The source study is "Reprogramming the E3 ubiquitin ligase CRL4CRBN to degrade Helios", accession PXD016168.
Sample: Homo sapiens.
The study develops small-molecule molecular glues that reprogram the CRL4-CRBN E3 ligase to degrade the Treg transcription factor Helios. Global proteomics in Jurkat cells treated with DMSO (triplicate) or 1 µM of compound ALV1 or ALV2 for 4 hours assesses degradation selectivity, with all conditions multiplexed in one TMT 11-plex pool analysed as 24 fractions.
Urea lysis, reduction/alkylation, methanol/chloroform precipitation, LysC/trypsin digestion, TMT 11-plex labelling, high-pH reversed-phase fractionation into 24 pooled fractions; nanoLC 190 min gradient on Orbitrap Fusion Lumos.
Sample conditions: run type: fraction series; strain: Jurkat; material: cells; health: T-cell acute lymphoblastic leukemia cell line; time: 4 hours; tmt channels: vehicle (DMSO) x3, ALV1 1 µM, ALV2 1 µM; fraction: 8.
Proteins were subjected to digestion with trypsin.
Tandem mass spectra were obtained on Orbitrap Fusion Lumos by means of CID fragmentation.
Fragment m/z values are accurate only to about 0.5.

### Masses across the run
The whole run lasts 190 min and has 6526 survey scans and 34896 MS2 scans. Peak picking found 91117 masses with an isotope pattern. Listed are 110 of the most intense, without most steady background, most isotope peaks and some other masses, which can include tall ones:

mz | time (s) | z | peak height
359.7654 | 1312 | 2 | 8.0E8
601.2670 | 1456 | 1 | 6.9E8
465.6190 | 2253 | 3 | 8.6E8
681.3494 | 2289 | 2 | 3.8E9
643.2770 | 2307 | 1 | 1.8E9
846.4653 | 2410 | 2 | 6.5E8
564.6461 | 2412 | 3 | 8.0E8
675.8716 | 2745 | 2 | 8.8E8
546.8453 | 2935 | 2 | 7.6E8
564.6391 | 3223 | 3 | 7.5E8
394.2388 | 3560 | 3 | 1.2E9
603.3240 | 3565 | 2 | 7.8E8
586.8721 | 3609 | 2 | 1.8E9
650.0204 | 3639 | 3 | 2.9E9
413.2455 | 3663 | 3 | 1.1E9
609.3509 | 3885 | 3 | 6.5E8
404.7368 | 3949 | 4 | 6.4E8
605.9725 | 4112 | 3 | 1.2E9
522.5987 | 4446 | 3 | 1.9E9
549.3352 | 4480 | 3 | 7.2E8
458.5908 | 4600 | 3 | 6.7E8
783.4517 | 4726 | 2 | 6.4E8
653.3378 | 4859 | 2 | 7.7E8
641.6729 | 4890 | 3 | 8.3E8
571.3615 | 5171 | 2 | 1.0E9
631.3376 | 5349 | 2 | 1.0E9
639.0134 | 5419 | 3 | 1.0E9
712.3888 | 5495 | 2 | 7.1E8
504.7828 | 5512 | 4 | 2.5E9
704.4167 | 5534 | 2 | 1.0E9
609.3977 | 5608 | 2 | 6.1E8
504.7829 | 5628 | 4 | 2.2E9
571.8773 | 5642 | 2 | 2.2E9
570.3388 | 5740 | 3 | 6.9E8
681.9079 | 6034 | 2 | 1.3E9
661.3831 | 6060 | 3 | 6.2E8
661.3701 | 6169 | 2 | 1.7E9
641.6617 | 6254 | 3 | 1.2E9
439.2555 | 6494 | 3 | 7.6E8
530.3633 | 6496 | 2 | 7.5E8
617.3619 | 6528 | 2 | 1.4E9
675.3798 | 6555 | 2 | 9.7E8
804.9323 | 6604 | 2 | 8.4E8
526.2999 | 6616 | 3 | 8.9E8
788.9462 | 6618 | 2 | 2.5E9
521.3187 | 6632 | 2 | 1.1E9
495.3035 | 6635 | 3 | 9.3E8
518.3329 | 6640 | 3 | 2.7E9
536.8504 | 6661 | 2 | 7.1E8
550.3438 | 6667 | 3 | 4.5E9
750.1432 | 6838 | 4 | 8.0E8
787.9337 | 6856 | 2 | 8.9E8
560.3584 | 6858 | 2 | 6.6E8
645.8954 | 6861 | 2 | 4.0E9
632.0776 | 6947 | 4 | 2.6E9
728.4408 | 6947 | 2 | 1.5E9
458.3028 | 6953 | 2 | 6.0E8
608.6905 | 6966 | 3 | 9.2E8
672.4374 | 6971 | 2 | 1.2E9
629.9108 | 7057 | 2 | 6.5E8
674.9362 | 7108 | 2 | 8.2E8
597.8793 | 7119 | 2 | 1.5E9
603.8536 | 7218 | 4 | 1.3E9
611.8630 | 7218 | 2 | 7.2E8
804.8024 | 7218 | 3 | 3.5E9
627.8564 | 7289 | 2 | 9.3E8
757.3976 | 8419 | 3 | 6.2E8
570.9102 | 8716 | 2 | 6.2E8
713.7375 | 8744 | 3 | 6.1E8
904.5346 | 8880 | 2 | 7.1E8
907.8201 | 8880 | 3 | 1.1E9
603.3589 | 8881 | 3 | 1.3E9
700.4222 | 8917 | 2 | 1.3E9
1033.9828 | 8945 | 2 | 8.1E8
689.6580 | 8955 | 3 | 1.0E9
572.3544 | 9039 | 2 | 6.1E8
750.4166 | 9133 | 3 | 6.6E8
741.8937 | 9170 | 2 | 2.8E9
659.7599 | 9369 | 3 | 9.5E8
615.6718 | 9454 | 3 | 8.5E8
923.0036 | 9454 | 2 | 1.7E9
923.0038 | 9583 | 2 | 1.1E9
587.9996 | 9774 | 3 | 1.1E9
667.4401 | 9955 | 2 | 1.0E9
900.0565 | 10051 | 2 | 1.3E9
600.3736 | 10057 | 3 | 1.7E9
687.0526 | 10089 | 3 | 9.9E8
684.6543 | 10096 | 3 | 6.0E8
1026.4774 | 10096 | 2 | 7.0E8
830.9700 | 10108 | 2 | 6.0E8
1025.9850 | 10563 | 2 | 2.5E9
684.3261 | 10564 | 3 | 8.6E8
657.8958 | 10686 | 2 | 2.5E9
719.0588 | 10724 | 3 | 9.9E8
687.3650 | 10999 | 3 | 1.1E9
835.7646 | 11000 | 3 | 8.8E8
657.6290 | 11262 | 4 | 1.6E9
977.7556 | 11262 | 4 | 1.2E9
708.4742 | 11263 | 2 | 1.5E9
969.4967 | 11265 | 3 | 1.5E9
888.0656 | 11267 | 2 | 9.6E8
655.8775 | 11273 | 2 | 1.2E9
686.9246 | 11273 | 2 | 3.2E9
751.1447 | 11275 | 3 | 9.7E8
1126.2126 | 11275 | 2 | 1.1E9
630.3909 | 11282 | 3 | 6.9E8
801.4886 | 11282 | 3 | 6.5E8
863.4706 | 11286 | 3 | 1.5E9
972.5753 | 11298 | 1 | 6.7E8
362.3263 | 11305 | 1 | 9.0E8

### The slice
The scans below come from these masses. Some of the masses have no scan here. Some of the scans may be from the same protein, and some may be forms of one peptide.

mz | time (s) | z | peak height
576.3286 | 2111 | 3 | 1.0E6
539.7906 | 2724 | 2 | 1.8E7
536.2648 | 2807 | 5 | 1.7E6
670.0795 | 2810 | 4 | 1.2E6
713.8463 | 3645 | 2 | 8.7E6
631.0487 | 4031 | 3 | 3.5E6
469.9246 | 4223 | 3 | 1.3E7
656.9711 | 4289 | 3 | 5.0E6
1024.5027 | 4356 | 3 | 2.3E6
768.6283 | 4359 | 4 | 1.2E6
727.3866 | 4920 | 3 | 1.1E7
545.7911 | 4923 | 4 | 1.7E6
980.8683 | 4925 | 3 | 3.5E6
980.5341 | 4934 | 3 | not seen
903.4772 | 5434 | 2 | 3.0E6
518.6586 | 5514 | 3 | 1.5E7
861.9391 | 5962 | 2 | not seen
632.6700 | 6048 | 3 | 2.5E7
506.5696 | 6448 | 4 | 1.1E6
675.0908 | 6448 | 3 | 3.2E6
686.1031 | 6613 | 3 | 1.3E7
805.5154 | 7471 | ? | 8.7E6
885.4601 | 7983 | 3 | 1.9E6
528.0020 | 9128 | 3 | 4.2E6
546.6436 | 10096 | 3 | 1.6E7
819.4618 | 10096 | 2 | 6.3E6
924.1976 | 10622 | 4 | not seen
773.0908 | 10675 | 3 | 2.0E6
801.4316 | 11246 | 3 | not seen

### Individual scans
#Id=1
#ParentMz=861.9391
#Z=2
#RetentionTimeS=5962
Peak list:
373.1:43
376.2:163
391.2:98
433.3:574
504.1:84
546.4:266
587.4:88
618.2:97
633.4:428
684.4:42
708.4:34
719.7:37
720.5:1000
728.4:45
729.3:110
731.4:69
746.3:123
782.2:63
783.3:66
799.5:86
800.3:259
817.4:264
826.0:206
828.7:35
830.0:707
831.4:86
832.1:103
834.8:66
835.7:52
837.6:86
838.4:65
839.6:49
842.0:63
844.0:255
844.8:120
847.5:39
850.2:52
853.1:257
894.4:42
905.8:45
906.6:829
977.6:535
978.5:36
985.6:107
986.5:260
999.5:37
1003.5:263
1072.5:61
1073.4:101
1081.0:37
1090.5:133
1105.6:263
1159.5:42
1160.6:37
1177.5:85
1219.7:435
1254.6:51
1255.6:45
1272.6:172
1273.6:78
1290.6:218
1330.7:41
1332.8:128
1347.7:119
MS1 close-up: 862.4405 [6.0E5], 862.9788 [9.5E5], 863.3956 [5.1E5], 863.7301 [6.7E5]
What each peak is:
m/z 376.2: y_1+ +K[TMT6plex]
m/z 433.3: y_2+ +G
m/z 546.4: y_3+ +L
m/z 633.4: y_4+ +S
m/z 720.5: y_5+ +S
m/z 906.6: y_6+ +W
m/z 977.6: y_7+ +A
m/z 1105.6: y_8+ +Q
m/z 1219.7: y_9+ +N
m/z 1332.8: y_10+ +L
m/z 731.4: y_11++ +E
m/z 391.2: b_3+ +C[Carbamidomethyl]TE
m/z 504.1: b_4+ +L
m/z 618.2: b_5+ +N
m/z 746.3: b_6+ +Q
m/z 817.4: b_7+ +A
m/z 1003.5: b_8+ +W
m/z 1090.5: b_9+ +S
m/z 1177.5: b_10+ +S
m/z 1290.6: b_11+ +L
m/z 1347.7: b_12+ +G
m/z 373.1: b_3-H2O+
m/z 728.4: b_6-H2O+
m/z 729.3: b_6-NH3+
m/z 800.3: b_7-NH3+
m/z 986.5: b_8-NH3+
m/z 1072.5: b_9-H2O+
m/z 1073.4: b_9-NH3+
m/z 1159.5: b_10-H2O+
m/z 1272.6: b_11-H2O+
m/z 1330.7: b_12-NH3+
m/z 853.1: precursor-H2O++
m/z 978.5: y_7+ isotope
Plausible peptides:
1) C[Carbamidomethyl]TELNQAWSSLGK[TMT6plex] (confidence 99%)
Source protein: Spectrin alpha chain, non-erythrocytic 1 (SPTAN1, Q13813)

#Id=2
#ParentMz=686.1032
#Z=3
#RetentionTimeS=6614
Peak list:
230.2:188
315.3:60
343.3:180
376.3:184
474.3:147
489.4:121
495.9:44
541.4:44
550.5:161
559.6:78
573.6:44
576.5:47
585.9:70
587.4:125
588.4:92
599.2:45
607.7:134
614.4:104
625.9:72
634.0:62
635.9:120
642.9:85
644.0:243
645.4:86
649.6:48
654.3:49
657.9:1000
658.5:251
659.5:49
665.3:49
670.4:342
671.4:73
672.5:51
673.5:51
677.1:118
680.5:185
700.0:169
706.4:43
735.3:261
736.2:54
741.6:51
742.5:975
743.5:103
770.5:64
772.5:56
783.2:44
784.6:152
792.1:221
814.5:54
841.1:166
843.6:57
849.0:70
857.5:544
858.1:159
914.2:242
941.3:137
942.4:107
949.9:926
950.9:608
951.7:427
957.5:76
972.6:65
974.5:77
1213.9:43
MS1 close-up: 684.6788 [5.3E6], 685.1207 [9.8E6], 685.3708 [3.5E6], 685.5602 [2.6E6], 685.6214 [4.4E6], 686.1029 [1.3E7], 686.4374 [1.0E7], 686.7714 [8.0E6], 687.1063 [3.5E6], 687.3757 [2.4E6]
What each peak is:
m/z 376.3: y_1+ +K[TMT6plex]
m/z 489.4: y_2+ +L
m/z 588.4: y_3+ +V
m/z 645.4: y_4+ +G
m/z 742.5: y_5+ +P
m/z 550.5: y_6++ +K[TMT6plex]
m/z 1213.9: y_7+ +N
m/z 607.7: y_7++
m/z 642.9: y_8++ +A
m/z 700.0: y_9++ +N
m/z 792.1: y_11++ +IA
m/z 857.5: y_12++ +M
m/z 343.3: b_1+ +[TMT6plex]-I
m/z 474.3: b_2+ +M
m/z 587.4: b_3+ +I
m/z 772.5: b_5+ +AN
m/z 843.6: b_6+ +A
m/z 957.5: b_7+ +N
m/z 657.9: b_8++ +K[TMT6plex]
m/z 706.4: b_9++ +P
m/z 784.6: b_11++ +GV
m/z 841.1: b_12++ +L
m/z 315.3: a_1+
m/z 735.3: b_10++ or y_10++
m/z 680.5: precursor-H2O+++
m/z 743.5: y_5+ isotope
Plausible peptides:
1) [TMT6plex]-IMIANANK[TMT6plex]PGVLK[TMT6plex] (confidence 99%)
Source protein: Calmegin (CLGN, O14967)

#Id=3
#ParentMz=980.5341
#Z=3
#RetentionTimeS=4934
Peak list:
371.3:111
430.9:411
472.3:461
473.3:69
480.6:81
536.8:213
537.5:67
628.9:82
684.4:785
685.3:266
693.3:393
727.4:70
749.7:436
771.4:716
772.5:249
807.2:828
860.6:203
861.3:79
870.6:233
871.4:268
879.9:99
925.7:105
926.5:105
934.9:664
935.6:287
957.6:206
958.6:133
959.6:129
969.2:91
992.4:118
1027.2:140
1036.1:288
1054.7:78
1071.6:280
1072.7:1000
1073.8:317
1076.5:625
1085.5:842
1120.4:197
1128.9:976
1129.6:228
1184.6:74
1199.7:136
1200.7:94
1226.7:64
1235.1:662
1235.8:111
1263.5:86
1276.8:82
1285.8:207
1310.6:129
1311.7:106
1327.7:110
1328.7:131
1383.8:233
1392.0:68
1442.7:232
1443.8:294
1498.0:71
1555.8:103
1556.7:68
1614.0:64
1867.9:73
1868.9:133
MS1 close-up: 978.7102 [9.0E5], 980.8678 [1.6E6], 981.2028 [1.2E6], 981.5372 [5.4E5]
What each peak is:
m/z 371.3: y_3+ +PVR
m/z 472.3: y_4+ +T
m/z 684.4: y_6+ +PD
m/z 771.4: y_7+ +S
m/z 870.6: y_8+ +V
m/z 957.6: y_9+ +S
m/z 1071.6: y_10+ +N
m/z 1199.7: y_11+ +Q
m/z 1327.7: y_12+ +Q
m/z 1442.7: y_13+ +D
m/z 1555.8: y_14+ +I
m/z 1867.9: y_17+ +PSQ
m/z 860.6: b_4+
m/z 430.9: b_4++
m/z 480.6: b_5++ +V
m/z 1072.7: b_6+ +L
m/z 628.9: b_8++ +PS
m/z 693.3: b_9++ +Q
m/z 1498.0: b_10+ +I
m/z 749.7: b_10++
m/z 807.2: b_11++ +D
m/z 871.4: b_12++ +Q
m/z 992.4: b_14++ +QN
m/z 1085.5: b_16++ +SV
m/z 1128.9: b_17++ +S
m/z 1235.1: b_19++ +PD
m/z 1310.6: y_12-NH3+
m/z 727.4: b_3-H2O+
m/z 1054.7: b_6-H2O+
m/z 934.9: y_17++ or b_13++
m/z 473.3: y_4+ isotope
m/z 685.3: y_6+ isotope
m/z 772.5: y_7+ isotope
m/z 958.6: y_9+ isotope
m/z 1073.8: b_6+ isotope
m/z 1200.7: y_11+ isotope
m/z 1311.7: y_12-NH3+ isotope
m/z 1556.7: y_14+ isotope
Plausible peptides:
1) [TMT6plex]-K[TMT6plex]GTDVLPSQIDQQNSVSPDTPVR (confidence 99%)
Source protein: Ligand-dependent nuclear receptor-interacting factor 1 (LRIF1, Q5T3J3)

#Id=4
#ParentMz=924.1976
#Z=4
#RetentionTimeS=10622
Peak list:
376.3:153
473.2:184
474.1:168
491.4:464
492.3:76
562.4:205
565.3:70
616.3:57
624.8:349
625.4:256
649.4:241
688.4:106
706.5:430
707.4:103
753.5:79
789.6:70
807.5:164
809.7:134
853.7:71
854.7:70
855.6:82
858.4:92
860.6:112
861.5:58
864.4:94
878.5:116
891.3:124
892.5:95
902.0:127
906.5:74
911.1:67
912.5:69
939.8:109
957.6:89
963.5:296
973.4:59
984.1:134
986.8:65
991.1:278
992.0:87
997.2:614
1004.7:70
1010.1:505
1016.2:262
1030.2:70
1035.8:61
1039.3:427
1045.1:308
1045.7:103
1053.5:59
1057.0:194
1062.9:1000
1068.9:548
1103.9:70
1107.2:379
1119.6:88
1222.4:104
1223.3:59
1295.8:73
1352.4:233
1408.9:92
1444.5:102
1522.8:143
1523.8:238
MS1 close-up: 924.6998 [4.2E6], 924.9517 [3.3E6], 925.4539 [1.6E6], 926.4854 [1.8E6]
What each peak is: none
Plausible peptides: not identified

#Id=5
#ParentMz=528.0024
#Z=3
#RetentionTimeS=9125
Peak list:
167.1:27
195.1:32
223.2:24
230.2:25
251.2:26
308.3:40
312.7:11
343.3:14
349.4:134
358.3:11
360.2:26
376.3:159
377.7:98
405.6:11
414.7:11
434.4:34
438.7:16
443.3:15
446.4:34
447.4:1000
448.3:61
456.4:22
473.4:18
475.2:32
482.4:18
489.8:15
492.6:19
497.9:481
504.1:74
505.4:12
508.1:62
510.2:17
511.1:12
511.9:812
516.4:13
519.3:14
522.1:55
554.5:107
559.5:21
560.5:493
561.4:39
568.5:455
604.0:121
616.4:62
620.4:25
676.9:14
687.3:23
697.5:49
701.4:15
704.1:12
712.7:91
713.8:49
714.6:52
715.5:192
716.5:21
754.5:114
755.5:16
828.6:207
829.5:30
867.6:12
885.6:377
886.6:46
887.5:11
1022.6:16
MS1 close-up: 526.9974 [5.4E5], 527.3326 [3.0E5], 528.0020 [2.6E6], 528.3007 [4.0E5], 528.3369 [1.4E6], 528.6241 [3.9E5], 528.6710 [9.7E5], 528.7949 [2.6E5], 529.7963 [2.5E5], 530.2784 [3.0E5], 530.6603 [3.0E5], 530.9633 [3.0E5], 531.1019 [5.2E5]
What each peak is:
m/z 376.3: y_1+ +K[TMT6plex]
m/z 447.4: y_2+ +A
m/z 560.5: y_3+ +I
m/z 349.4: y_4++ +H
m/z 754.5: y_5+ +G
m/z 377.7: y_5++
m/z 620.4: y_9++
m/z 456.4: b_2+ +[TMT6plex]-IL
m/z 616.4: b_3+ +C[Carbamidomethyl]
m/z 715.5: b_4+ +V
m/z 828.6: b_5+ +I
m/z 885.6: b_6+ +G
m/z 1022.6: b_7+ +H
m/z 511.9: b_7++
m/z 568.5: b_8++ +I
m/z 604.0: b_9++ +A
m/z 559.5: b_8-H2O++
m/z 522.1: precursor-H2O+++
m/z 448.3: y_2+ isotope
m/z 561.4: y_3+ isotope
m/z 716.5: b_4+ isotope
m/z 755.5: y_5+ isotope
m/z 829.5: b_5+ isotope
m/z 886.6: b_6+ isotope
Plausible peptides:
1) [TMT6plex]-ILC[Carbamidomethyl]VIGHIAK[TMT6plex] (confidence 99%)
Source protein: Condensin-2 complex subunit D3 (NCAPD3, P42695)

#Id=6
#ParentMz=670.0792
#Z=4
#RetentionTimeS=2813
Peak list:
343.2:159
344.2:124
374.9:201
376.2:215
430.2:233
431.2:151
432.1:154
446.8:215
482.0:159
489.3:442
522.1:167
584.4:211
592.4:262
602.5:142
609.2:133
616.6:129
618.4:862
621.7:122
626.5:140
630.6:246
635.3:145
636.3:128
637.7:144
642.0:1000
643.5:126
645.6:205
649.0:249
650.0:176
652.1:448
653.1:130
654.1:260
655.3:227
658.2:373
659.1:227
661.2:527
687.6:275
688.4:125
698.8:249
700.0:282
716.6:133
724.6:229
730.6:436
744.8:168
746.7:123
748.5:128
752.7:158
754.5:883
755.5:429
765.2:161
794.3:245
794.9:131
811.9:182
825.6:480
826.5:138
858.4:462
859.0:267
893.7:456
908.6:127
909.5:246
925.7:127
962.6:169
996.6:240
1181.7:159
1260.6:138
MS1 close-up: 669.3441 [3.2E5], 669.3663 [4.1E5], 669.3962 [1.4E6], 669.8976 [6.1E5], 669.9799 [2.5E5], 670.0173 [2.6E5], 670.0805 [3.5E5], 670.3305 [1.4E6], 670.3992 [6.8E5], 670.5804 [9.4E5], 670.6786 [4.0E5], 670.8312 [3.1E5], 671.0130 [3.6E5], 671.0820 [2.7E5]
What each peak is:
m/z 584.4: y_5+
m/z 754.5: y_7+ +GL
m/z 825.6: y_8+ +A
m/z 962.6: y_9+ +H
m/z 482.0: y_9++
m/z 652.1: y_12++ +IVQ
m/z 811.9: y_14++ +C[Carbamidomethyl]C[Carbamidomethyl]
m/z 893.7: y_15++ +Y
m/z 730.6: y_18+++ +EHH
m/z 489.3: b_3+ +[TMT6plex]-SGD
m/z 618.4: b_4+ +E
m/z 446.8: b_6++ +HH
m/z 744.8: b_10++
m/z 858.4: b_12++ +VQ
m/z 661.2: b_15+++ +HAG
m/z 642.0: y_16+++ or b_14+++
m/z 826.5: y_8+ isotope
Plausible peptides:
1) [TMT6plex]-SGDEHHYC[Carbamidomethyl]C[Carbamidomethyl]IVQHAGLAQPLR (confidence 99%)
Source protein: IgG receptor FcRn large subunit p51 (FCGRT, P55899)

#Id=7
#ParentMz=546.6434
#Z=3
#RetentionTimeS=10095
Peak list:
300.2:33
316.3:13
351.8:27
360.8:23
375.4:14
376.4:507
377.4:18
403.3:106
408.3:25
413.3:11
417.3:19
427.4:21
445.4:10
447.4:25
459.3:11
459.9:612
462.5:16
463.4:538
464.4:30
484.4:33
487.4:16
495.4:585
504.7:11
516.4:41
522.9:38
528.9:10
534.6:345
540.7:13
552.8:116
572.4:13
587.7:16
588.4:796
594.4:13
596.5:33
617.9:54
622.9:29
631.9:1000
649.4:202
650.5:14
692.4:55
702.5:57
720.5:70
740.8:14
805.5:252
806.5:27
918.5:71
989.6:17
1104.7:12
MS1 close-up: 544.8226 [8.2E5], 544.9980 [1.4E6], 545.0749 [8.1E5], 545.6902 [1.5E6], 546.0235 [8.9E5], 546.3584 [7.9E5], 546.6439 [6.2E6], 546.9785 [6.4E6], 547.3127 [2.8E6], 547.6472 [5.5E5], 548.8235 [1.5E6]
What each peak is:
m/z 376.4: y_1+ +K[TMT6plex]
m/z 463.4: y_2+ +S
m/z 649.4: y_4+ +DA
m/z 720.5: y_5+ +A
m/z 360.8: y_5++
m/z 692.4: b_4+
m/z 805.5: b_5+ +L
m/z 403.3: b_5++
m/z 918.5: b_6+ +L
m/z 459.9: b_6++
m/z 989.6: b_7+ +A
m/z 495.4: b_7++
m/z 1104.7: b_8+ +D
m/z 552.8: b_8++
m/z 588.4: b_9++ +A
m/z 631.9: b_10++ +S
m/z 516.4: y_3-H2O+
m/z 702.5: y_5-H2O+
m/z 351.8: y_5-H2O++
m/z 408.3: y_6-H2O++
m/z 622.9: b_10-H2O++
m/z 377.4: y_1+ isotope
m/z 464.4: y_2+ isotope
m/z 650.5: y_4+ isotope
m/z 806.5: b_5+ isotope
Plausible peptides:
1) [TMT6plex]-DFEALLADASK[TMT6plex] (confidence 99%)
Source protein: Protein mono-ADP-ribosyltransferase PARP16 (PARP16, Q8N5Y8)

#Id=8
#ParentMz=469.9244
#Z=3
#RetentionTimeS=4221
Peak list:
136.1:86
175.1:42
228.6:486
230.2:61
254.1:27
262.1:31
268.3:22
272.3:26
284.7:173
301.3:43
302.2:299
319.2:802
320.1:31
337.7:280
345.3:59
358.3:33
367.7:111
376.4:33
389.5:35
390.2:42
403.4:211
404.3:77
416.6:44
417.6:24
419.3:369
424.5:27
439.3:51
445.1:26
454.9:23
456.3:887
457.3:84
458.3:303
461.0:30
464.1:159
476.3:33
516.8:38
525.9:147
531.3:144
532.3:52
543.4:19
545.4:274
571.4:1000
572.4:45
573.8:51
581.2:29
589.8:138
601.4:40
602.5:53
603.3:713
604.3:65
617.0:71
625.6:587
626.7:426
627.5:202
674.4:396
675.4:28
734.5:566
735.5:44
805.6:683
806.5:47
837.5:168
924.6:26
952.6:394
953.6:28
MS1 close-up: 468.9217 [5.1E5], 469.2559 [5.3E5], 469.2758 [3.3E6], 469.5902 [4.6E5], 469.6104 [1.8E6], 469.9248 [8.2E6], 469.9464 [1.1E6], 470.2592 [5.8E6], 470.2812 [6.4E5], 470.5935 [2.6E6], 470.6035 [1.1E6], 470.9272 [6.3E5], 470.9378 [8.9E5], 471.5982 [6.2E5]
What each peak is:
m/z 175.1: y_1+ +R
m/z 262.1: y_2+ +S
m/z 319.2: y_3+ +G
m/z 456.3: y_4+ +H
m/z 228.6: y_4++
m/z 603.3: y_5+ +F
m/z 674.4: y_6+ +A
m/z 337.7: y_6++
m/z 837.5: y_7+ +Y
m/z 419.3: y_7++
m/z 345.3: b_1+ +[TMT6plex]-D
m/z 458.3: b_2+ +L
m/z 571.4: b_3+ +I
m/z 734.5: b_4+ +Y
m/z 367.7: b_4++
m/z 805.6: b_5+ +A
m/z 403.4: b_5++
m/z 952.6: b_6+ +F
m/z 545.4: b_7++ +H
m/z 573.8: b_8++ +G
m/z 439.3: y_4-NH3+
m/z 543.4: a_3+
m/z 302.2: y_5++ or y_3-NH3+
m/z 464.1: precursor-H2O+++
m/z 136.1: imm. Y
m/z 457.3: y_4+ isotope
m/z 572.4: b_3+ isotope
m/z 604.3: y_5+ isotope
m/z 675.4: y_6+ isotope
m/z 735.5: b_4+ isotope
m/z 806.5: b_5+ isotope
m/z 953.6: b_6+ isotope
Plausible peptides:
1) [TMT6plex]-DLIYAFHGSR (confidence 99%)
Source protein: Protein mono-ADP-ribosyltransferase PARP16 (PARP16, Q8N5Y8)

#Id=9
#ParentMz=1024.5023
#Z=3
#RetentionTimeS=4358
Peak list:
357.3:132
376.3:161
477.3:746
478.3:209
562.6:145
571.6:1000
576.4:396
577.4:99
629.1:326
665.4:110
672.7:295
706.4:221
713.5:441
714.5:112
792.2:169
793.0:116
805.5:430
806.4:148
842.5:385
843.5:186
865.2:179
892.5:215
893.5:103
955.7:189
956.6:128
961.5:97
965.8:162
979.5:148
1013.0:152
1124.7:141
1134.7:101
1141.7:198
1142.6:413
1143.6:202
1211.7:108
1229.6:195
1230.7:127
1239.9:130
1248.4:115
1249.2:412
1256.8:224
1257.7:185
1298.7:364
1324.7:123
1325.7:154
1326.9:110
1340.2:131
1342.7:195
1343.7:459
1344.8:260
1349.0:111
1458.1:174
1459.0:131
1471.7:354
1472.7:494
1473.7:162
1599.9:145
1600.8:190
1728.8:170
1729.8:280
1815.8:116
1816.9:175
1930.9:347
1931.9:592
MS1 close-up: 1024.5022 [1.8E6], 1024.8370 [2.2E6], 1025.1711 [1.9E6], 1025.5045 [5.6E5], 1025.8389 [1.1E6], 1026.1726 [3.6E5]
What each peak is:
m/z 376.3: y_1+ +K[TMT6plex]
m/z 477.3: y_2+ +T
m/z 576.4: y_3+ +V
m/z 713.5: y_4+ +H
m/z 357.3: y_4++
m/z 842.5: y_5+ +E
m/z 955.7: y_6+ +I
m/z 1141.7: y_8+ +GE
m/z 1256.8: y_9+ +N[Deamidated]
m/z 629.1: y_9++
m/z 1343.7: y_10+ +S
m/z 1472.7: y_11+ +E
m/z 1600.8: y_12+ +Q
m/z 1729.8: y_13+ +E
m/z 706.4: b_4+
m/z 805.5: b_5+ +V
m/z 892.5: b_6+ +S
m/z 979.5: b_7+ +S
m/z 1142.6: b_8+ +Y
m/z 1229.6: b_9+ +S
m/z 1342.7: b_10+ +L
m/z 1471.7: b_11+ +E
m/z 1599.9: b_12+ +Q
m/z 1728.8: b_13+ +E
m/z 865.2: b_13++
m/z 1815.8: b_14+ +S
m/z 1930.9: b_15+ +N[Deamidated]
m/z 1349.0: b_22++
m/z 1124.7: y_8-NH3+
m/z 961.5: b_7-H2O+
m/z 1211.7: b_9-H2O+
m/z 1324.7: b_10-H2O+
m/z 965.8: y_15++ or b_15++
m/z 1325.7: y_10-H2O+ or b_10-NH3+
m/z 478.3: y_2+ isotope
m/z 577.4: y_3+ isotope
m/z 714.5: y_4+ isotope
m/z 806.4: b_5+ isotope
m/z 843.5: y_5+ isotope
m/z 893.5: b_6+ isotope
m/z 956.6: y_6+ isotope
m/z 1143.6: b_8+ isotope
m/z 1230.7: b_9+ isotope
m/z 1257.7: y_9+ isotope
m/z 1344.8: y_10+ isotope
m/z 1473.7: y_11+ isotope
Plausible peptides:
1) [TMT6plex]-TC[Carbamidomethyl]SQVSSYSLEQESN[Deamidated]GEIEHVTK[TMT6plex] (confidence 98%)
Source protein: Condensin-2 complex subunit D3 (NCAPD3, P42695)

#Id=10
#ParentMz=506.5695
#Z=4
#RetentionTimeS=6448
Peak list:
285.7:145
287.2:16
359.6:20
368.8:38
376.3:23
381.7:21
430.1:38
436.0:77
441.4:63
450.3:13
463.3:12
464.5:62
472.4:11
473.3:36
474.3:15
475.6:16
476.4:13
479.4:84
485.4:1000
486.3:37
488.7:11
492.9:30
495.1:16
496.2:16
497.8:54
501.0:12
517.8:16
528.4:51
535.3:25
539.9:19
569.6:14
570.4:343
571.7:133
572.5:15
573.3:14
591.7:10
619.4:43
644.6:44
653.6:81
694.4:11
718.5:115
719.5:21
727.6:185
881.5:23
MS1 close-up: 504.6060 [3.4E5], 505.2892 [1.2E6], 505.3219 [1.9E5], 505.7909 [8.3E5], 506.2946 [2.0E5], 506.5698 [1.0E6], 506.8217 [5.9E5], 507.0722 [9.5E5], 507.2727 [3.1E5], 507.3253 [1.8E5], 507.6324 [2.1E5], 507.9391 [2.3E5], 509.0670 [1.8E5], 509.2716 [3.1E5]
What each peak is:
m/z 376.3: y_1+ +K[TMT6plex]
m/z 473.3: y_2+ +P
m/z 570.4: y_3+ +P
m/z 285.7: y_3++
m/z 464.5: y_4++ +K[TMT6plex]
m/z 528.4: y_5++ +Q
m/z 571.7: y_6++ +S
m/z 653.6: y_7++ +Y
m/z 619.4: b_3+ +[TMT6plex]-YLL
m/z 718.5: b_4+ +V
m/z 881.5: b_5+ +Y
m/z 441.4: b_5++
m/z 727.6: b_8++ +SQK[TMT6plex]
m/z 474.3: y_2+ isotope
m/z 719.5: b_4+ isotope
Plausible peptides:
1) [TMT6plex]-YLLVYSQK[TMT6plex]PPK[TMT6plex] (confidence 99%)
Source protein: Protein mono-ADP-ribosyltransferase PARP16 (PARP16, Q8N5Y8)

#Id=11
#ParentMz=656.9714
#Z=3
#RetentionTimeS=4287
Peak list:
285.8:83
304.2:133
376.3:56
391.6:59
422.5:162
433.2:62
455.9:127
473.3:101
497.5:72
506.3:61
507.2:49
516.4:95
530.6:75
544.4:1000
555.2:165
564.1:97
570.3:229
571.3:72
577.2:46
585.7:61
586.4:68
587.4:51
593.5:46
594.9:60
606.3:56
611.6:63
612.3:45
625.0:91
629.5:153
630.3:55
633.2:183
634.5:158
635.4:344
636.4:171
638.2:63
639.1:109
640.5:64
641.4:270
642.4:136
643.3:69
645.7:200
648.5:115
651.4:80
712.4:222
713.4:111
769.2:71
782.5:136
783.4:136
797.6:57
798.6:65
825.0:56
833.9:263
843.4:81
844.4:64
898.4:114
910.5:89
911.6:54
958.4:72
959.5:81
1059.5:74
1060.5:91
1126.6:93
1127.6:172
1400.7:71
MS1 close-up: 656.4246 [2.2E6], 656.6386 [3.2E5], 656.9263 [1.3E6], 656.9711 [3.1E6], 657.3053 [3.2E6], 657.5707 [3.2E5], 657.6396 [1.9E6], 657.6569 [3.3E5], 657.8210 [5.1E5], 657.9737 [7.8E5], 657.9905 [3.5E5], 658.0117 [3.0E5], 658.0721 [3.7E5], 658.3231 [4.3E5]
What each peak is:
m/z 304.2: y_2+ +ER
m/z 433.2: y_3+ +E
m/z 570.3: y_4+ +H
m/z 285.8: y_4++
m/z 641.4: y_5+ +A
m/z 712.4: y_6+ +A
m/z 843.4: y_7+ +M
m/z 422.5: y_7++
m/z 958.4: y_8+ +D
m/z 1059.5: y_9+ +T
m/z 506.3: b_2+ +[TMT6plex]-FE
m/z 635.4: b_3+ +E
m/z 782.5: b_4+ +F
m/z 910.5: b_5+ +Q
m/z 455.9: b_5++
m/z 1126.6: b_7+ +TD
m/z 564.1: b_7++
m/z 629.5: b_8++ +M
m/z 769.2: b_11++ +AAH
m/z 833.9: b_12++ +E
m/z 571.3: y_4+ isotope
m/z 636.4: b_3+ isotope
m/z 642.4: y_5+ isotope
m/z 713.4: y_6+ isotope
m/z 911.6: b_5+ isotope
Plausible peptides:
1) [TMT6plex]-FEEFQTDMAAHEER (confidence 99%)
Source protein: Spectrin alpha chain, non-erythrocytic 1 (SPTAN1, Q13813)

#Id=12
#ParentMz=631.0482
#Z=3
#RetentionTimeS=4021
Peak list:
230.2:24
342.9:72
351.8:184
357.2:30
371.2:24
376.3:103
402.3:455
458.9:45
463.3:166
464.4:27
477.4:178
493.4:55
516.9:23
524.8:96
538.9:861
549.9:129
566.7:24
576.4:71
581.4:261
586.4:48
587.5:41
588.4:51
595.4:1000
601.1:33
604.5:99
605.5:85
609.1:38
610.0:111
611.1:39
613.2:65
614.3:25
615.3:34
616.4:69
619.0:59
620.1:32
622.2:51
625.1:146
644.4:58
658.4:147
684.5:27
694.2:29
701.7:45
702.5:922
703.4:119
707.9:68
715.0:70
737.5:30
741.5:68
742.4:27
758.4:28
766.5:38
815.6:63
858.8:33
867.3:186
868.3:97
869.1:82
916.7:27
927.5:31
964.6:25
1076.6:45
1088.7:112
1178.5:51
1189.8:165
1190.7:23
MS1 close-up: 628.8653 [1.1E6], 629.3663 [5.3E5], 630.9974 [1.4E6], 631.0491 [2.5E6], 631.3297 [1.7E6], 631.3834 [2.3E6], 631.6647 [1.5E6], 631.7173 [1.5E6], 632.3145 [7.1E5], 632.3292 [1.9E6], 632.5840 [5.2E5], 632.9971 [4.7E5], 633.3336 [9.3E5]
What each peak is:
m/z 376.3: y_1+ +K[TMT6plex]
m/z 477.4: y_2+ +T
m/z 605.5: y_3+ +Q
m/z 702.5: y_4+ +P
m/z 351.8: y_4++
m/z 815.6: y_5+ +I
m/z 1088.7: y_7+ +IC[Carbamidomethyl]
m/z 402.3: b_3++ +[TMT6plex]-K[TMT6plex]TD
m/z 916.7: b_4+ +I
m/z 458.9: b_4++
m/z 1076.6: b_5+ +C[Carbamidomethyl]
m/z 538.9: b_5++
m/z 1189.8: b_6+ +I
m/z 595.4: b_6++
m/z 707.9: b_8++ +PQ
m/z 588.4: y_3-NH3+
m/z 684.5: y_4-H2O+
m/z 625.1: precursor-H2O+++
m/z 703.4: y_4+ isotope
m/z 1190.7: b_6+ isotope
Plausible peptides:
1) [TMT6plex]-K[TMT6plex]TDIC[Carbamidomethyl]IPQTK[TMT6plex] (confidence 99%)
Source protein: Calmegin (CLGN, O14967)

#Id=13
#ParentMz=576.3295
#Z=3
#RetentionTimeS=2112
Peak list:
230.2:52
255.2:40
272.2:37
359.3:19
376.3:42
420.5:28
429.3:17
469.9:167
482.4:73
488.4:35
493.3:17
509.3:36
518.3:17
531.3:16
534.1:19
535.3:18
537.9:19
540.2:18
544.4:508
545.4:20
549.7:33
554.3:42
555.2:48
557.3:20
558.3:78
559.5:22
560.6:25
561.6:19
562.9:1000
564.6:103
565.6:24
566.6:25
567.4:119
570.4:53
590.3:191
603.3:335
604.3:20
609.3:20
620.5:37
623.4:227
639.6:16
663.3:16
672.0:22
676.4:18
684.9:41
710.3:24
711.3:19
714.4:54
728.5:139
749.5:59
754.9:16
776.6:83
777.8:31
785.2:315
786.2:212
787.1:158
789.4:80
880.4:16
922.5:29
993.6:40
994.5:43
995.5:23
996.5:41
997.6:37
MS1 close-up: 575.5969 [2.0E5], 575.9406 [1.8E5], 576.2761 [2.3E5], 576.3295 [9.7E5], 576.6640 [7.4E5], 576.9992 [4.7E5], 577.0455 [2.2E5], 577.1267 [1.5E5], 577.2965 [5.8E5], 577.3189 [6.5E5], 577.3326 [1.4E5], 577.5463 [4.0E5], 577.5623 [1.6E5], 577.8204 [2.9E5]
What each peak is:
m/z 272.2: y_2+ +PR
m/z 482.4: y_4+ +PL
m/z 420.5: y_5++ +K[TMT6plex]
m/z 469.9: y_6++ +V
m/z 562.9: y_8++ +GE
m/z 620.5: y_9++ +N[Deamidated]
m/z 684.9: y_10++ +E
m/z 488.4: b_2+ +[TMT6plex]-EE
m/z 603.3: b_3+ +N[Deamidated]
m/z 789.4: b_5+ +GE
m/z 623.4: b_7++ +VK[TMT6plex]
m/z 672.0: b_8++ +P
m/z 728.5: b_9++ +L
m/z 255.2: y_2-NH3+
m/z 604.3: b_3+ isotope
Plausible peptides:
1) [TMT6plex]-EEN[Deamidated]GEVK[TMT6plex]PLPR (confidence 99%)
Source protein: Lysine-specific demethylase RSBN1L (RSBN1L, Q6PCB5)

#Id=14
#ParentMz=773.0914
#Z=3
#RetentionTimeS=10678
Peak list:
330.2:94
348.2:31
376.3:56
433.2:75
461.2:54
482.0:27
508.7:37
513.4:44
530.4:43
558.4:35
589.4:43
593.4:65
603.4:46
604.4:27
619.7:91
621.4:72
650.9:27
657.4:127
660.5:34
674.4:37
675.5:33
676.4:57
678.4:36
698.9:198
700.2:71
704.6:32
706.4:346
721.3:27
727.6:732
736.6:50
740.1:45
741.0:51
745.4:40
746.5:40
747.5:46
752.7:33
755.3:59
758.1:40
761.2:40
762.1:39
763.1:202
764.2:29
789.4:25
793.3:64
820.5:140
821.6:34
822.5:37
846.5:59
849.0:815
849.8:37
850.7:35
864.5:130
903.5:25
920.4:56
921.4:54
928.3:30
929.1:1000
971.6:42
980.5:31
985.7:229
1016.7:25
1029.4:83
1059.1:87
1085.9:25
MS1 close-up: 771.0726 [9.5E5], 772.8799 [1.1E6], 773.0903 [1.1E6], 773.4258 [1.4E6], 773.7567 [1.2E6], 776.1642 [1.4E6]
What each peak is:
m/z 376.3: y_1+ +K[TMT6plex]
m/z 513.4: y_2+ +H
m/z 676.4: y_3+ +Y
m/z 789.4: y_4+ +I
m/z 1016.7: y_7+ +GAV
m/z 698.9: y_11++
m/z 727.6: y_12++ +G
m/z 763.1: y_13++ +A
m/z 820.5: y_14++ +D
m/z 849.0: y_15++ +G
m/z 929.1: y_16++ +C[Carbamidomethyl]
m/z 619.7: y_16+++
m/z 985.7: y_17++ +L
m/z 657.4: y_17+++
m/z 1059.1: y_18++ +F
m/z 348.2: b_3+ +VTF
m/z 461.2: b_4+ +L
m/z 621.4: b_5+ +C[Carbamidomethyl]
m/z 678.4: b_6+ +G
m/z 793.3: b_7+ +D
m/z 864.5: b_8+ +A
m/z 330.2: b_3-H2O+
m/z 706.4: b_15-H2O++ or y_18+++
Plausible peptides:
1) VTFLC[Carbamidomethyl]GDAGPLAVGAVIYHK[TMT6plex] (confidence 99%)
Source protein: LanC-like protein 2 (LANCL2, Q9NS86)

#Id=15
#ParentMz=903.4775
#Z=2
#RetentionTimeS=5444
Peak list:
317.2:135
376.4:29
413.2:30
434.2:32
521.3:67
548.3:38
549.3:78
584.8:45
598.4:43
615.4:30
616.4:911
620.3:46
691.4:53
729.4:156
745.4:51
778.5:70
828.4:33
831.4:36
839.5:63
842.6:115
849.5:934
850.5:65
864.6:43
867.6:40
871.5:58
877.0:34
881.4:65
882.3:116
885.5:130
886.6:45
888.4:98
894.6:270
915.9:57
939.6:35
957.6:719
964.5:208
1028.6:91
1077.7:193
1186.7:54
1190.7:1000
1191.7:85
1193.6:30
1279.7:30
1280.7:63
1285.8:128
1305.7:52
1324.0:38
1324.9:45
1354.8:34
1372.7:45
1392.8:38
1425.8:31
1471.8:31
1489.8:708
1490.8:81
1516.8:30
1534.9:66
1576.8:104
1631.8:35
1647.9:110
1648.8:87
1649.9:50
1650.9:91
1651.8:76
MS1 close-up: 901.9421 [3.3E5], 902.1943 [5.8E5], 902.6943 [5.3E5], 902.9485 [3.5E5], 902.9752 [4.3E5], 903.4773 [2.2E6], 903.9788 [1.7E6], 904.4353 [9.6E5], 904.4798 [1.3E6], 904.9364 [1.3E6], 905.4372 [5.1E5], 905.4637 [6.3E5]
What each peak is:
m/z 434.2: y_4+
m/z 521.3: y_5+ +S
m/z 620.3: y_6+ +V
m/z 691.4: y_7+ +A
m/z 778.5: y_8+ +S
m/z 849.5: y_9+ +A
m/z 964.5: y_10+ +D
m/z 1077.7: y_11+ +L
m/z 1190.7: y_12+ +L
m/z 1305.7: y_13+ +D
m/z 1392.8: y_14+ +S
m/z 1489.8: y_15+ +P
m/z 745.4: y_15++
m/z 317.2: b_1+ +[TMT6plex]-S
m/z 616.4: b_4+ +PSD
m/z 729.4: b_5+ +L
m/z 842.6: b_6+ +L
m/z 957.6: b_7+ +D
m/z 1028.6: b_8+ +A
m/z 1186.7: b_10+ +SA
m/z 1285.8: b_11+ +V
m/z 1372.7: b_12+ +S
m/z 1631.8: b_15+ +ATS
m/z 831.4: y_9-H2O+
m/z 1471.8: y_15-H2O+
m/z 598.4: b_4-H2O+
m/z 939.6: b_7-H2O+
m/z 1354.8: b_12-H2O+
m/z 1425.8: b_13-H2O+
m/z 894.6: precursor-H2O++
m/z 850.5: y_9+ isotope
m/z 1191.7: y_12+ isotope
m/z 1490.8: y_15+ isotope
Plausible peptides:
1) [TMT6plex]-SPSDLLDASAVSATSR (confidence 99%)
Source protein: Syntaxin-10 (STX10, O60499)

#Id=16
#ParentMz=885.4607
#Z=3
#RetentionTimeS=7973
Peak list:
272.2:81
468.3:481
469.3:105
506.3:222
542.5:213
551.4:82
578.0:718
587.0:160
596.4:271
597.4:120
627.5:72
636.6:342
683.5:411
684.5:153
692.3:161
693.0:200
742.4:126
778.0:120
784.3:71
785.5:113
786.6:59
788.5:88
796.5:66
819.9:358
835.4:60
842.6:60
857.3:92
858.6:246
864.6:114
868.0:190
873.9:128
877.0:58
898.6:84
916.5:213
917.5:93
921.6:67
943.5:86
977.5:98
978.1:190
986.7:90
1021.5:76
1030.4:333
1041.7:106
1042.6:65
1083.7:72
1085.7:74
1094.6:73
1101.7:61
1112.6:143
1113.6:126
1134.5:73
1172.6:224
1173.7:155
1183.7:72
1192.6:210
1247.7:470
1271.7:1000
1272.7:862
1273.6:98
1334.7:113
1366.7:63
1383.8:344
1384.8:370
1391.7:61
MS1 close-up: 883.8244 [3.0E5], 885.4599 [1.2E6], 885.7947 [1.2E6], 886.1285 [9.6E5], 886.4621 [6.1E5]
What each peak is:
m/z 272.2: y_2+ +PR
m/z 468.3: y_4+ +PV
m/z 596.4: y_5+ +Q
m/z 683.5: y_6+ +S
m/z 796.5: y_7+ +L
m/z 1041.7: y_10+ +SAS
m/z 1112.6: y_11+ +A
m/z 1383.8: y_14+ +PSS
m/z 692.3: y_14++
m/z 742.4: y_15++ +V
m/z 551.4: b_3+ +[TMT6plex]-SSF
m/z 785.5: b_5+ +SF
m/z 943.5: b_7+ +SA
m/z 1101.7: b_9+ +GT
m/z 1172.6: b_10+ +A
m/z 587.0: b_10++
m/z 1271.7: b_11+ +V
m/z 636.6: b_11++
m/z 986.7: b_19++
m/z 1030.4: b_20++ +S
m/z 1192.6: b_23++ +QPV
m/z 1094.6: y_11-H2O+
m/z 1366.7: y_14-NH3+
m/z 1083.7: b_9-H2O+
m/z 977.5: b_19-H2O++
m/z 469.3: y_4+ isotope
m/z 597.4: y_5+ isotope
m/z 684.5: y_6+ isotope
m/z 786.6: b_5+ isotope
m/z 1042.6: y_10+ isotope
m/z 1113.6: y_11+ isotope
m/z 1173.7: b_10+ isotope
m/z 1272.7: b_11+ isotope
m/z 1384.8: y_14+ isotope
Plausible peptides:
1) [TMT6plex]-SSFSFSAGTAVPSSASASLSQPVPR (confidence 99%)
Source protein: Lysine-specific demethylase RSBN1L (RSBN1L, Q6PCB5)

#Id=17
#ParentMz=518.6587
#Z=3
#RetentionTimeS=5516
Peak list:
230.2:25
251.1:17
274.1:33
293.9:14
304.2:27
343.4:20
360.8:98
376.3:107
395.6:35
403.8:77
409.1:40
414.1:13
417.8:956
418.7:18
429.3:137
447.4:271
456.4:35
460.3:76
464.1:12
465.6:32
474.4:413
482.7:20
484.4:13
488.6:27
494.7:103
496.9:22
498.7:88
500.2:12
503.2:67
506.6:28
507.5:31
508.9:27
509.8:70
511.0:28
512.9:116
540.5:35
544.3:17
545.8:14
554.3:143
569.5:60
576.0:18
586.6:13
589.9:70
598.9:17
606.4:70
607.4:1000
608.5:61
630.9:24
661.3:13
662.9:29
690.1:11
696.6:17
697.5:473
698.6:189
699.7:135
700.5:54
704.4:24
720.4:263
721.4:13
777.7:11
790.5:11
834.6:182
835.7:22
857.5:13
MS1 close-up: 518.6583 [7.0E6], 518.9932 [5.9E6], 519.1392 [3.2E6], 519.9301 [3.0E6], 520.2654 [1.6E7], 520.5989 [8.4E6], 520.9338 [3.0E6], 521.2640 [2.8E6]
What each peak is:
m/z 376.3: y_1+ +K[TMT6plex]
m/z 447.4: y_2+ +A
m/z 607.4: y_3+ +C[Carbamidomethyl]
m/z 304.2: y_3++
m/z 720.4: y_4+ +I
m/z 360.8: y_4++
m/z 857.5: y_5+ +H
m/z 606.4: y_8++ +LLQ
m/z 343.4: b_1+ +[TMT6plex]-I
m/z 456.4: b_2+ +L
m/z 569.5: b_3+ +L
m/z 697.5: b_4+ +Q
m/z 834.6: b_5+ +H
m/z 417.8: b_5++
m/z 474.4: b_6++ +I
m/z 554.3: b_7++ +C[Carbamidomethyl]
m/z 589.9: b_8++ +A
m/z 429.3: y_5++ or y_2-H2O+
m/z 512.9: precursor-H2O+++
m/z 608.5: y_3+ isotope
m/z 698.6: b_4+ isotope
m/z 721.4: y_4+ isotope
m/z 835.7: b_5+ isotope
Plausible peptides:
1) [TMT6plex]-ILLQHIC[Carbamidomethyl]AK[TMT6plex] (confidence 99%)
Source protein: Condensin-2 complex subunit D3 (NCAPD3, P42695)

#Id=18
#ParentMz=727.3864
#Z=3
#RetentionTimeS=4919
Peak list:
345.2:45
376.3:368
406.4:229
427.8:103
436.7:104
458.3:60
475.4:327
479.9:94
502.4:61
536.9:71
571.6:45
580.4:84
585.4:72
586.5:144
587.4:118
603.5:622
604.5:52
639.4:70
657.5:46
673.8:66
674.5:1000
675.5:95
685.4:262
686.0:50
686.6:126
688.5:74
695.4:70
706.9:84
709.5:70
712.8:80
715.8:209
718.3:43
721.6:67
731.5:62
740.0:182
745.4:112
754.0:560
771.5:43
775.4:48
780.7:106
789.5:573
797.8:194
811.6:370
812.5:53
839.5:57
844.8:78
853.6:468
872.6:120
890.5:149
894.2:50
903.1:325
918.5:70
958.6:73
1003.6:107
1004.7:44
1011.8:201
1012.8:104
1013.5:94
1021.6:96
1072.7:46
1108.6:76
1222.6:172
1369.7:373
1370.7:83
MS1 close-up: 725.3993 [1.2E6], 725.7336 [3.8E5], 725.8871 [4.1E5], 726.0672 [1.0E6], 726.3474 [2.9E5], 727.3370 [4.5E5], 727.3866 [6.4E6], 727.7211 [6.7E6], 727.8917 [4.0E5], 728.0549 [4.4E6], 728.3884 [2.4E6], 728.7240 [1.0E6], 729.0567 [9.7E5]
What each peak is:
m/z 376.3: y_1+ +K[TMT6plex]
m/z 475.4: y_2+ +V
m/z 603.5: y_3+ +Q
m/z 674.5: y_4+ +A
m/z 811.6: y_5+ +H
m/z 406.4: y_5++
m/z 958.6: y_6+ +F
m/z 479.9: y_6++
m/z 1072.7: y_7+ +N
m/z 536.9: y_7++
m/z 580.4: y_8++ +S
m/z 797.8: y_12++
m/z 918.5: y_14++ +IE
m/z 345.2: b_1+ +[TMT6plex]-D
m/z 688.5: b_4+ +IET
m/z 890.5: b_6+ +TT
m/z 1021.6: b_7+ +M
m/z 1108.6: b_8+ +S
m/z 1222.6: b_9+ +N
m/z 1369.7: b_10+ +F
m/z 685.4: b_10++
m/z 754.0: b_11++ +H
m/z 853.6: b_13++ +AQ
m/z 903.1: b_14++ +V
m/z 585.4: y_3-H2O+
m/z 586.5: y_3-NH3+
m/z 657.5: y_4-NH3+
m/z 771.5: b_5-H2O+
m/z 872.6: b_6-H2O+
m/z 1003.6: b_7-H2O+
m/z 502.4: b_7-H2O++
m/z 780.7: b_12-H2O++
m/z 745.4: b_11-NH3++ or b_11-H2O++
m/z 789.5: b_12++ or b_5+
m/z 721.6: precursor-H2O+++
m/z 604.5: y_3+ isotope
m/z 675.5: y_4+ isotope
m/z 812.5: y_5+ isotope
m/z 1004.7: b_7-H2O+ isotope
m/z 1370.7: b_10+ isotope
Plausible peptides:
1) [TMT6plex]-DIETTTMSNFHAQVK[TMT6plex] (confidence 99%)
Source protein: Lysine-specific demethylase RSBN1L (RSBN1L, Q6PCB5)

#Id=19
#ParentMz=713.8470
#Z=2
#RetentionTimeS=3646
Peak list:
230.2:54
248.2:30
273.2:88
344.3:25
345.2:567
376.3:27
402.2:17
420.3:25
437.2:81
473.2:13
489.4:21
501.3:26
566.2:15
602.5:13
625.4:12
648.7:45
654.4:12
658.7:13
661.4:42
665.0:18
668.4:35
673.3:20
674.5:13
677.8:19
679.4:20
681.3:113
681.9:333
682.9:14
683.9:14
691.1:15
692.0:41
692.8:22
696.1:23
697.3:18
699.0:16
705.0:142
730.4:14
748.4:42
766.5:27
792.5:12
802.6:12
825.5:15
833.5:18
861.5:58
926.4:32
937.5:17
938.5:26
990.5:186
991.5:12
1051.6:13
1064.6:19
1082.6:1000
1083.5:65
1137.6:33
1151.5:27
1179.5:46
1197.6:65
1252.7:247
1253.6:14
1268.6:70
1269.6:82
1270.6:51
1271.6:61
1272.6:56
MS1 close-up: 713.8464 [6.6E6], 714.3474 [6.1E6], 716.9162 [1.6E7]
What each peak is:
m/z 437.2: y_3+ +FDR
m/z 766.5: y_6+ +SLE
m/z 926.4: y_7+ +C[Carbamidomethyl]
m/z 1082.6: y_9+ +GV
m/z 345.2: b_1+ +[TMT6plex]-N[Deamidated]
m/z 501.3: b_3+ +GV
m/z 861.5: b_6+ +C[Carbamidomethyl]SL
m/z 990.5: b_7+ +E
m/z 1137.6: b_8+ +F
m/z 1252.7: b_9+ +D
m/z 273.2: y_2-NH3+
m/z 420.3: y_3-NH3+
m/z 705.0: precursor-H2O++
m/z 991.5: b_7+ isotope
m/z 1083.5: y_9+ isotope
m/z 1253.6: b_9+ isotope
Plausible peptides:
1) [TMT6plex]-N[Deamidated]GVC[Carbamidomethyl]SLEFDR (confidence 99%)
Source protein: Dynein axonemal assembly factor 10 (DNAAF10, Q96MX6)

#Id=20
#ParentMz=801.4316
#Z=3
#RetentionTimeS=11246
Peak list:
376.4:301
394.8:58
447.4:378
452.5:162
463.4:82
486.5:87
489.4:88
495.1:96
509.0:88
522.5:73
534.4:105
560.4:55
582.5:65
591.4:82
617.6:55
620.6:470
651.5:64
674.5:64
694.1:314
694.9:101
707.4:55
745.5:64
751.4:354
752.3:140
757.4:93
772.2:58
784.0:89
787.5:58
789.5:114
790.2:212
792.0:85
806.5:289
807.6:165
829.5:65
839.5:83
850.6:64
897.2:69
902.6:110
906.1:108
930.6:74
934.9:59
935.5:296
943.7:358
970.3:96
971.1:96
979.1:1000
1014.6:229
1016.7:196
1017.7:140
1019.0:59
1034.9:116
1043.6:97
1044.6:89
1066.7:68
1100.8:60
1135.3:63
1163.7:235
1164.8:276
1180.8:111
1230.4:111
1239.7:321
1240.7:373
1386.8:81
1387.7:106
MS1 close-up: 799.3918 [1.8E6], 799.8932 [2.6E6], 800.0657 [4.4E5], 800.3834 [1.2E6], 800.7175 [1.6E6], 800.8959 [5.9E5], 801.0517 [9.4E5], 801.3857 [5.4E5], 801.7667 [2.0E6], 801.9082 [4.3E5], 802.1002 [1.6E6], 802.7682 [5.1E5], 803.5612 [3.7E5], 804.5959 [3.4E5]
What each peak is:
m/z 651.5: y_6+
m/z 839.5: y_8+ +ST
m/z 1043.6: y_10+ +GF
m/z 522.5: y_10++
m/z 1239.7: y_12+ +PV
m/z 620.6: y_12++
m/z 1386.8: y_13+ +F
m/z 694.1: y_13++
m/z 463.4: y_13+++
m/z 591.4: b_3+ +[TMT6plex]-TLF
m/z 806.5: b_5+ +TN
m/z 452.5: b_6++ +P
m/z 1016.7: b_7+ +I
m/z 509.0: b_7++
m/z 1163.7: b_8+ +F
m/z 582.5: b_8++
m/z 790.2: y_15-H2O++
m/z 971.1: y_18-H2O++
m/z 674.5: b_4-H2O+
m/z 789.5: b_5-NH3+
m/z 807.6: b_5+ isotope
m/z 1017.7: b_7+ isotope
Plausible peptides:
1) [TMT6plex]-TLFTNPIFPVGFSTGHNAPR (confidence 90%)
Source protein: Ligand-dependent nuclear receptor-interacting factor 1 (LRIF1, Q5T3J3)

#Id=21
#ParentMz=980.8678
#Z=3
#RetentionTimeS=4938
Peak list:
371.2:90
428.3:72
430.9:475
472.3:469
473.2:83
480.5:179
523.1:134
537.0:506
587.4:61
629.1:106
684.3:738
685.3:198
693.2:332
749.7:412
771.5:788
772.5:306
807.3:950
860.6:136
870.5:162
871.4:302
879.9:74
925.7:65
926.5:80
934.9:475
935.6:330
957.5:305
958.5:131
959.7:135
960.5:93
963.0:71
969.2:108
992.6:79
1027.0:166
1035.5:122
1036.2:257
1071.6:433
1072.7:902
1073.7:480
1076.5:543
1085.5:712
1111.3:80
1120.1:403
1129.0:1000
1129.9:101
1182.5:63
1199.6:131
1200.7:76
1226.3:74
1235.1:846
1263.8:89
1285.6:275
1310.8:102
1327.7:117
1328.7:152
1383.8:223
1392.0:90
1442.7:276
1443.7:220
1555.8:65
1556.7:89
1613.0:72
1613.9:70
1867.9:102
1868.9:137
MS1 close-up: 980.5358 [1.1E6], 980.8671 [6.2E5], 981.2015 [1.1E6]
Relative to scan 3, the neutral mass is about 1.00 Da heavier. The peaks in common include that scan's y_3+, y_4+, y_6+, y_7+, y_8+, y_9+, y_10+ and y_11+.
What each peak is:
m/z 371.2: y_3+ +PVR
m/z 472.3: y_4+ +T
m/z 684.3: y_6+ +PD
m/z 771.5: y_7+ +S
m/z 870.5: y_8+ +V
m/z 957.5: y_9+ +S
m/z 1071.6: y_10+ +N
m/z 1199.6: y_11+ +Q
m/z 1328.7: y_12+ +Q[Deamidated]
m/z 1556.7: y_14+ +ID
m/z 1868.9: y_17+ +PSQ
m/z 934.9: y_17++
m/z 860.6: b_4+
m/z 430.9: b_4++
m/z 959.7: b_5+ +V
m/z 480.5: b_5++
m/z 1072.7: b_6+ +L
m/z 537.0: b_6++
m/z 629.1: b_8++ +PS
m/z 693.2: b_9++ +Q
m/z 749.7: b_10++ +I
m/z 1613.0: b_11+ +D
m/z 807.3: b_11++
m/z 871.4: b_12++ +Q[Deamidated]
m/z 935.6: b_13++ +Q
m/z 992.6: b_14++ +N
m/z 1036.2: b_15++ +S
m/z 1085.5: b_16++ +V
m/z 1129.0: b_17++ +S
m/z 1235.1: b_19++ +PD
m/z 1285.6: b_20++ +T
m/z 1383.8: b_22++ +PV
m/z 1027.0: b_15-H2O++
m/z 1226.3: b_19-H2O++
m/z 473.2: y_4+ isotope
m/z 685.3: y_6+ isotope
m/z 772.5: y_7+ isotope
m/z 958.5: y_9+ isotope
m/z 1073.7: b_6+ isotope
m/z 1200.7: y_11+ isotope
m/z 1613.9: b_11+ isotope
Plausible peptides:
1) [TMT6plex]-K[TMT6plex]GTDVLPSQIDQ[Deamidated]QNSVSPDTPVR (confidence 55%)
2) [TMT6plex]-K[TMT6plex]GTDVLPSQ[Deamidated]IDQQNSVSPDTPVR (confidence 30%)
Source protein: Ligand-dependent nuclear receptor-interacting factor 1 (LRIF1, Q5T3J3)

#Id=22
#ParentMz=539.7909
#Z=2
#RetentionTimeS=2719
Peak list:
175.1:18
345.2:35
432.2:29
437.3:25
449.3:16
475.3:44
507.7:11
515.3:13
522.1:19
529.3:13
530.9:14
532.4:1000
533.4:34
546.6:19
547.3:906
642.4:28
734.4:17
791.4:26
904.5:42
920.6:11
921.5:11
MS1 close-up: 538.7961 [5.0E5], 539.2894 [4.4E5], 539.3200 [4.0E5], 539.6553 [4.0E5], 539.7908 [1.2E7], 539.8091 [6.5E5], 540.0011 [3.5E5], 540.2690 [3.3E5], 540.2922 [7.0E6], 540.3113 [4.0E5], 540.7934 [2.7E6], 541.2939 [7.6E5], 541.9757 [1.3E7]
What each peak is:
m/z 175.1: y_1+ +R
m/z 532.4: y_4+ +PFI
m/z 345.2: b_1+ +[TMT6plex]-D
m/z 432.2: b_2+ +S
m/z 547.3: b_3+ +D
m/z 791.4: b_5+ +PF
m/z 904.5: b_6+ +I
m/z 529.3: b_3-H2O+
m/z 533.4: y_4+ isotope
Plausible peptides:
1) [TMT6plex]-DSDPFIR (confidence 99%)
Source protein: Condensin-2 complex subunit D3 (NCAPD3, P42695)

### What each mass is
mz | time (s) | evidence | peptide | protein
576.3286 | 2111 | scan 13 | [TMT6plex]-EEN[Deamidated]GEVK[TMT6plex]PLPR | RSBN1L
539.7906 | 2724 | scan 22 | [TMT6plex]-DSDPFIR | NCAPD3
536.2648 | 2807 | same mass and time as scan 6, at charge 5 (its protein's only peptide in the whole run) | [TMT6plex]-SGDEHHYC[Carbamidomethyl]C[Carbamidomethyl]IVQHAGLAQPLR | FCGRT (rests on one peptide)
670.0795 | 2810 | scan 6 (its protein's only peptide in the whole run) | [TMT6plex]-SGDEHHYC[Carbamidomethyl]C[Carbamidomethyl]IVQHAGLAQPLR | FCGRT (rests on one peptide)
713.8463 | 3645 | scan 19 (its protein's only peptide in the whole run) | [TMT6plex]-N[Deamidated]GVC[Carbamidomethyl]SLEFDR | DNAAF10 (rests on one peptide)
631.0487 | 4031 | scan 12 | [TMT6plex]-K[TMT6plex]TDIC[Carbamidomethyl]IPQTK[TMT6plex] | CLGN
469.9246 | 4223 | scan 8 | [TMT6plex]-DLIYAFHGSR | PARP16
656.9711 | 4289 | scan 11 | [TMT6plex]-FEEFQTDMAAHEER | SPTAN1
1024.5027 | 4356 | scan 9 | [TMT6plex]-TC[Carbamidomethyl]SQVSSYSLEQESN[Deamidated]GEIEHVTK[TMT6plex] | NCAPD3
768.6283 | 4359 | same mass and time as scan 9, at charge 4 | [TMT6plex]-TC[Carbamidomethyl]SQVSSYSLEQESN[Deamidated]GEIEHVTK[TMT6plex] | NCAPD3
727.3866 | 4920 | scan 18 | [TMT6plex]-DIETTTMSNFHAQVK[TMT6plex] | RSBN1L
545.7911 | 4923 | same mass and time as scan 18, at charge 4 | [TMT6plex]-DIETTTMSNFHAQVK[TMT6plex] | RSBN1L
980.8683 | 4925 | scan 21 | [TMT6plex]-K[TMT6plex]GTDVLPSQIDQ[Deamidated]QNSVSPDTPVR (uncertain) | LRIF1
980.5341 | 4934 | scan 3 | [TMT6plex]-K[TMT6plex]GTDVLPSQIDQQNSVSPDTPVR | LRIF1
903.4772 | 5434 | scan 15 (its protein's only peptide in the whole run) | [TMT6plex]-SPSDLLDASAVSATSR | STX10 (rests on one peptide)
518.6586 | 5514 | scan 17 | [TMT6plex]-ILLQHIC[Carbamidomethyl]AK[TMT6plex] | NCAPD3
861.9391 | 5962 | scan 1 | C[Carbamidomethyl]TELNQAWSSLGK[TMT6plex] | SPTAN1
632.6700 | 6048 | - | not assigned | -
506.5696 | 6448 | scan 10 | [TMT6plex]-YLLVYSQK[TMT6plex]PPK[TMT6plex] | PARP16
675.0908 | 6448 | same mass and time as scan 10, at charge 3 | [TMT6plex]-YLLVYSQK[TMT6plex]PPK[TMT6plex] | PARP16
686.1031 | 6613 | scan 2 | [TMT6plex]-IMIANANK[TMT6plex]PGVLK[TMT6plex] | CLGN
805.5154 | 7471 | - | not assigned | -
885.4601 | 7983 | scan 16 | [TMT6plex]-SSFSFSAGTAVPSSASASLSQPVPR | RSBN1L
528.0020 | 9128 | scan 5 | [TMT6plex]-ILC[Carbamidomethyl]VIGHIAK[TMT6plex] | NCAPD3
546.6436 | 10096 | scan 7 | [TMT6plex]-DFEALLADASK[TMT6plex] | PARP16
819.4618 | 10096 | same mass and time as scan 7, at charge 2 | [TMT6plex]-DFEALLADASK[TMT6plex] | PARP16
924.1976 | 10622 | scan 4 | not assigned | -
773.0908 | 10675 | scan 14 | VTFLC[Carbamidomethyl]GDAGPLAVGAVIYHK[TMT6plex] | LANCL2
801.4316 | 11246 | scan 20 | [TMT6plex]-TLFTNPIFPVGFSTGHNAPR | LRIF1

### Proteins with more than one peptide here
- Scans 1 and 11: 2 peptides of Spectrin alpha chain, non-erythrocytic 1 (SPTAN1, Q13813). These scans cover residues 191-204 and 1314-1326 of its 2472 residues.
- Scans 2 and 12: 2 peptides of Calmegin (CLGN, O14967). These scans cover residues 448-460 and 507-516 of its 610 residues.
- Scans 3, 20 and 21: 2 peptides of Ligand-dependent nuclear receptor-interacting factor 1 (LRIF1, Q5T3J3). These scans cover residues 370-392 and 471-490 of its 769 residues.
- Scans 5, 9, 17 and 22: 4 peptides of Condensin-2 complex subunit D3 (NCAPD3, P42695). These scans cover residues 355-363, 758-767, 989-995 and 1388-1410 of its 1498 residues.
- Scans 7, 8 and 10: 3 peptides of Protein mono-ADP-ribosyltransferase PARP16 (PARP16, Q8N5Y8). These scans cover residues 54-64, 146-155 and 267-277 of its 322 residues.
- Scans 13, 16 and 18: 3 peptides of Lysine-specific demethylase RSBN1L (RSBN1L, Q6PCB5). These scans cover residues 102-126, 185-195 and 436-450 of its 846 residues.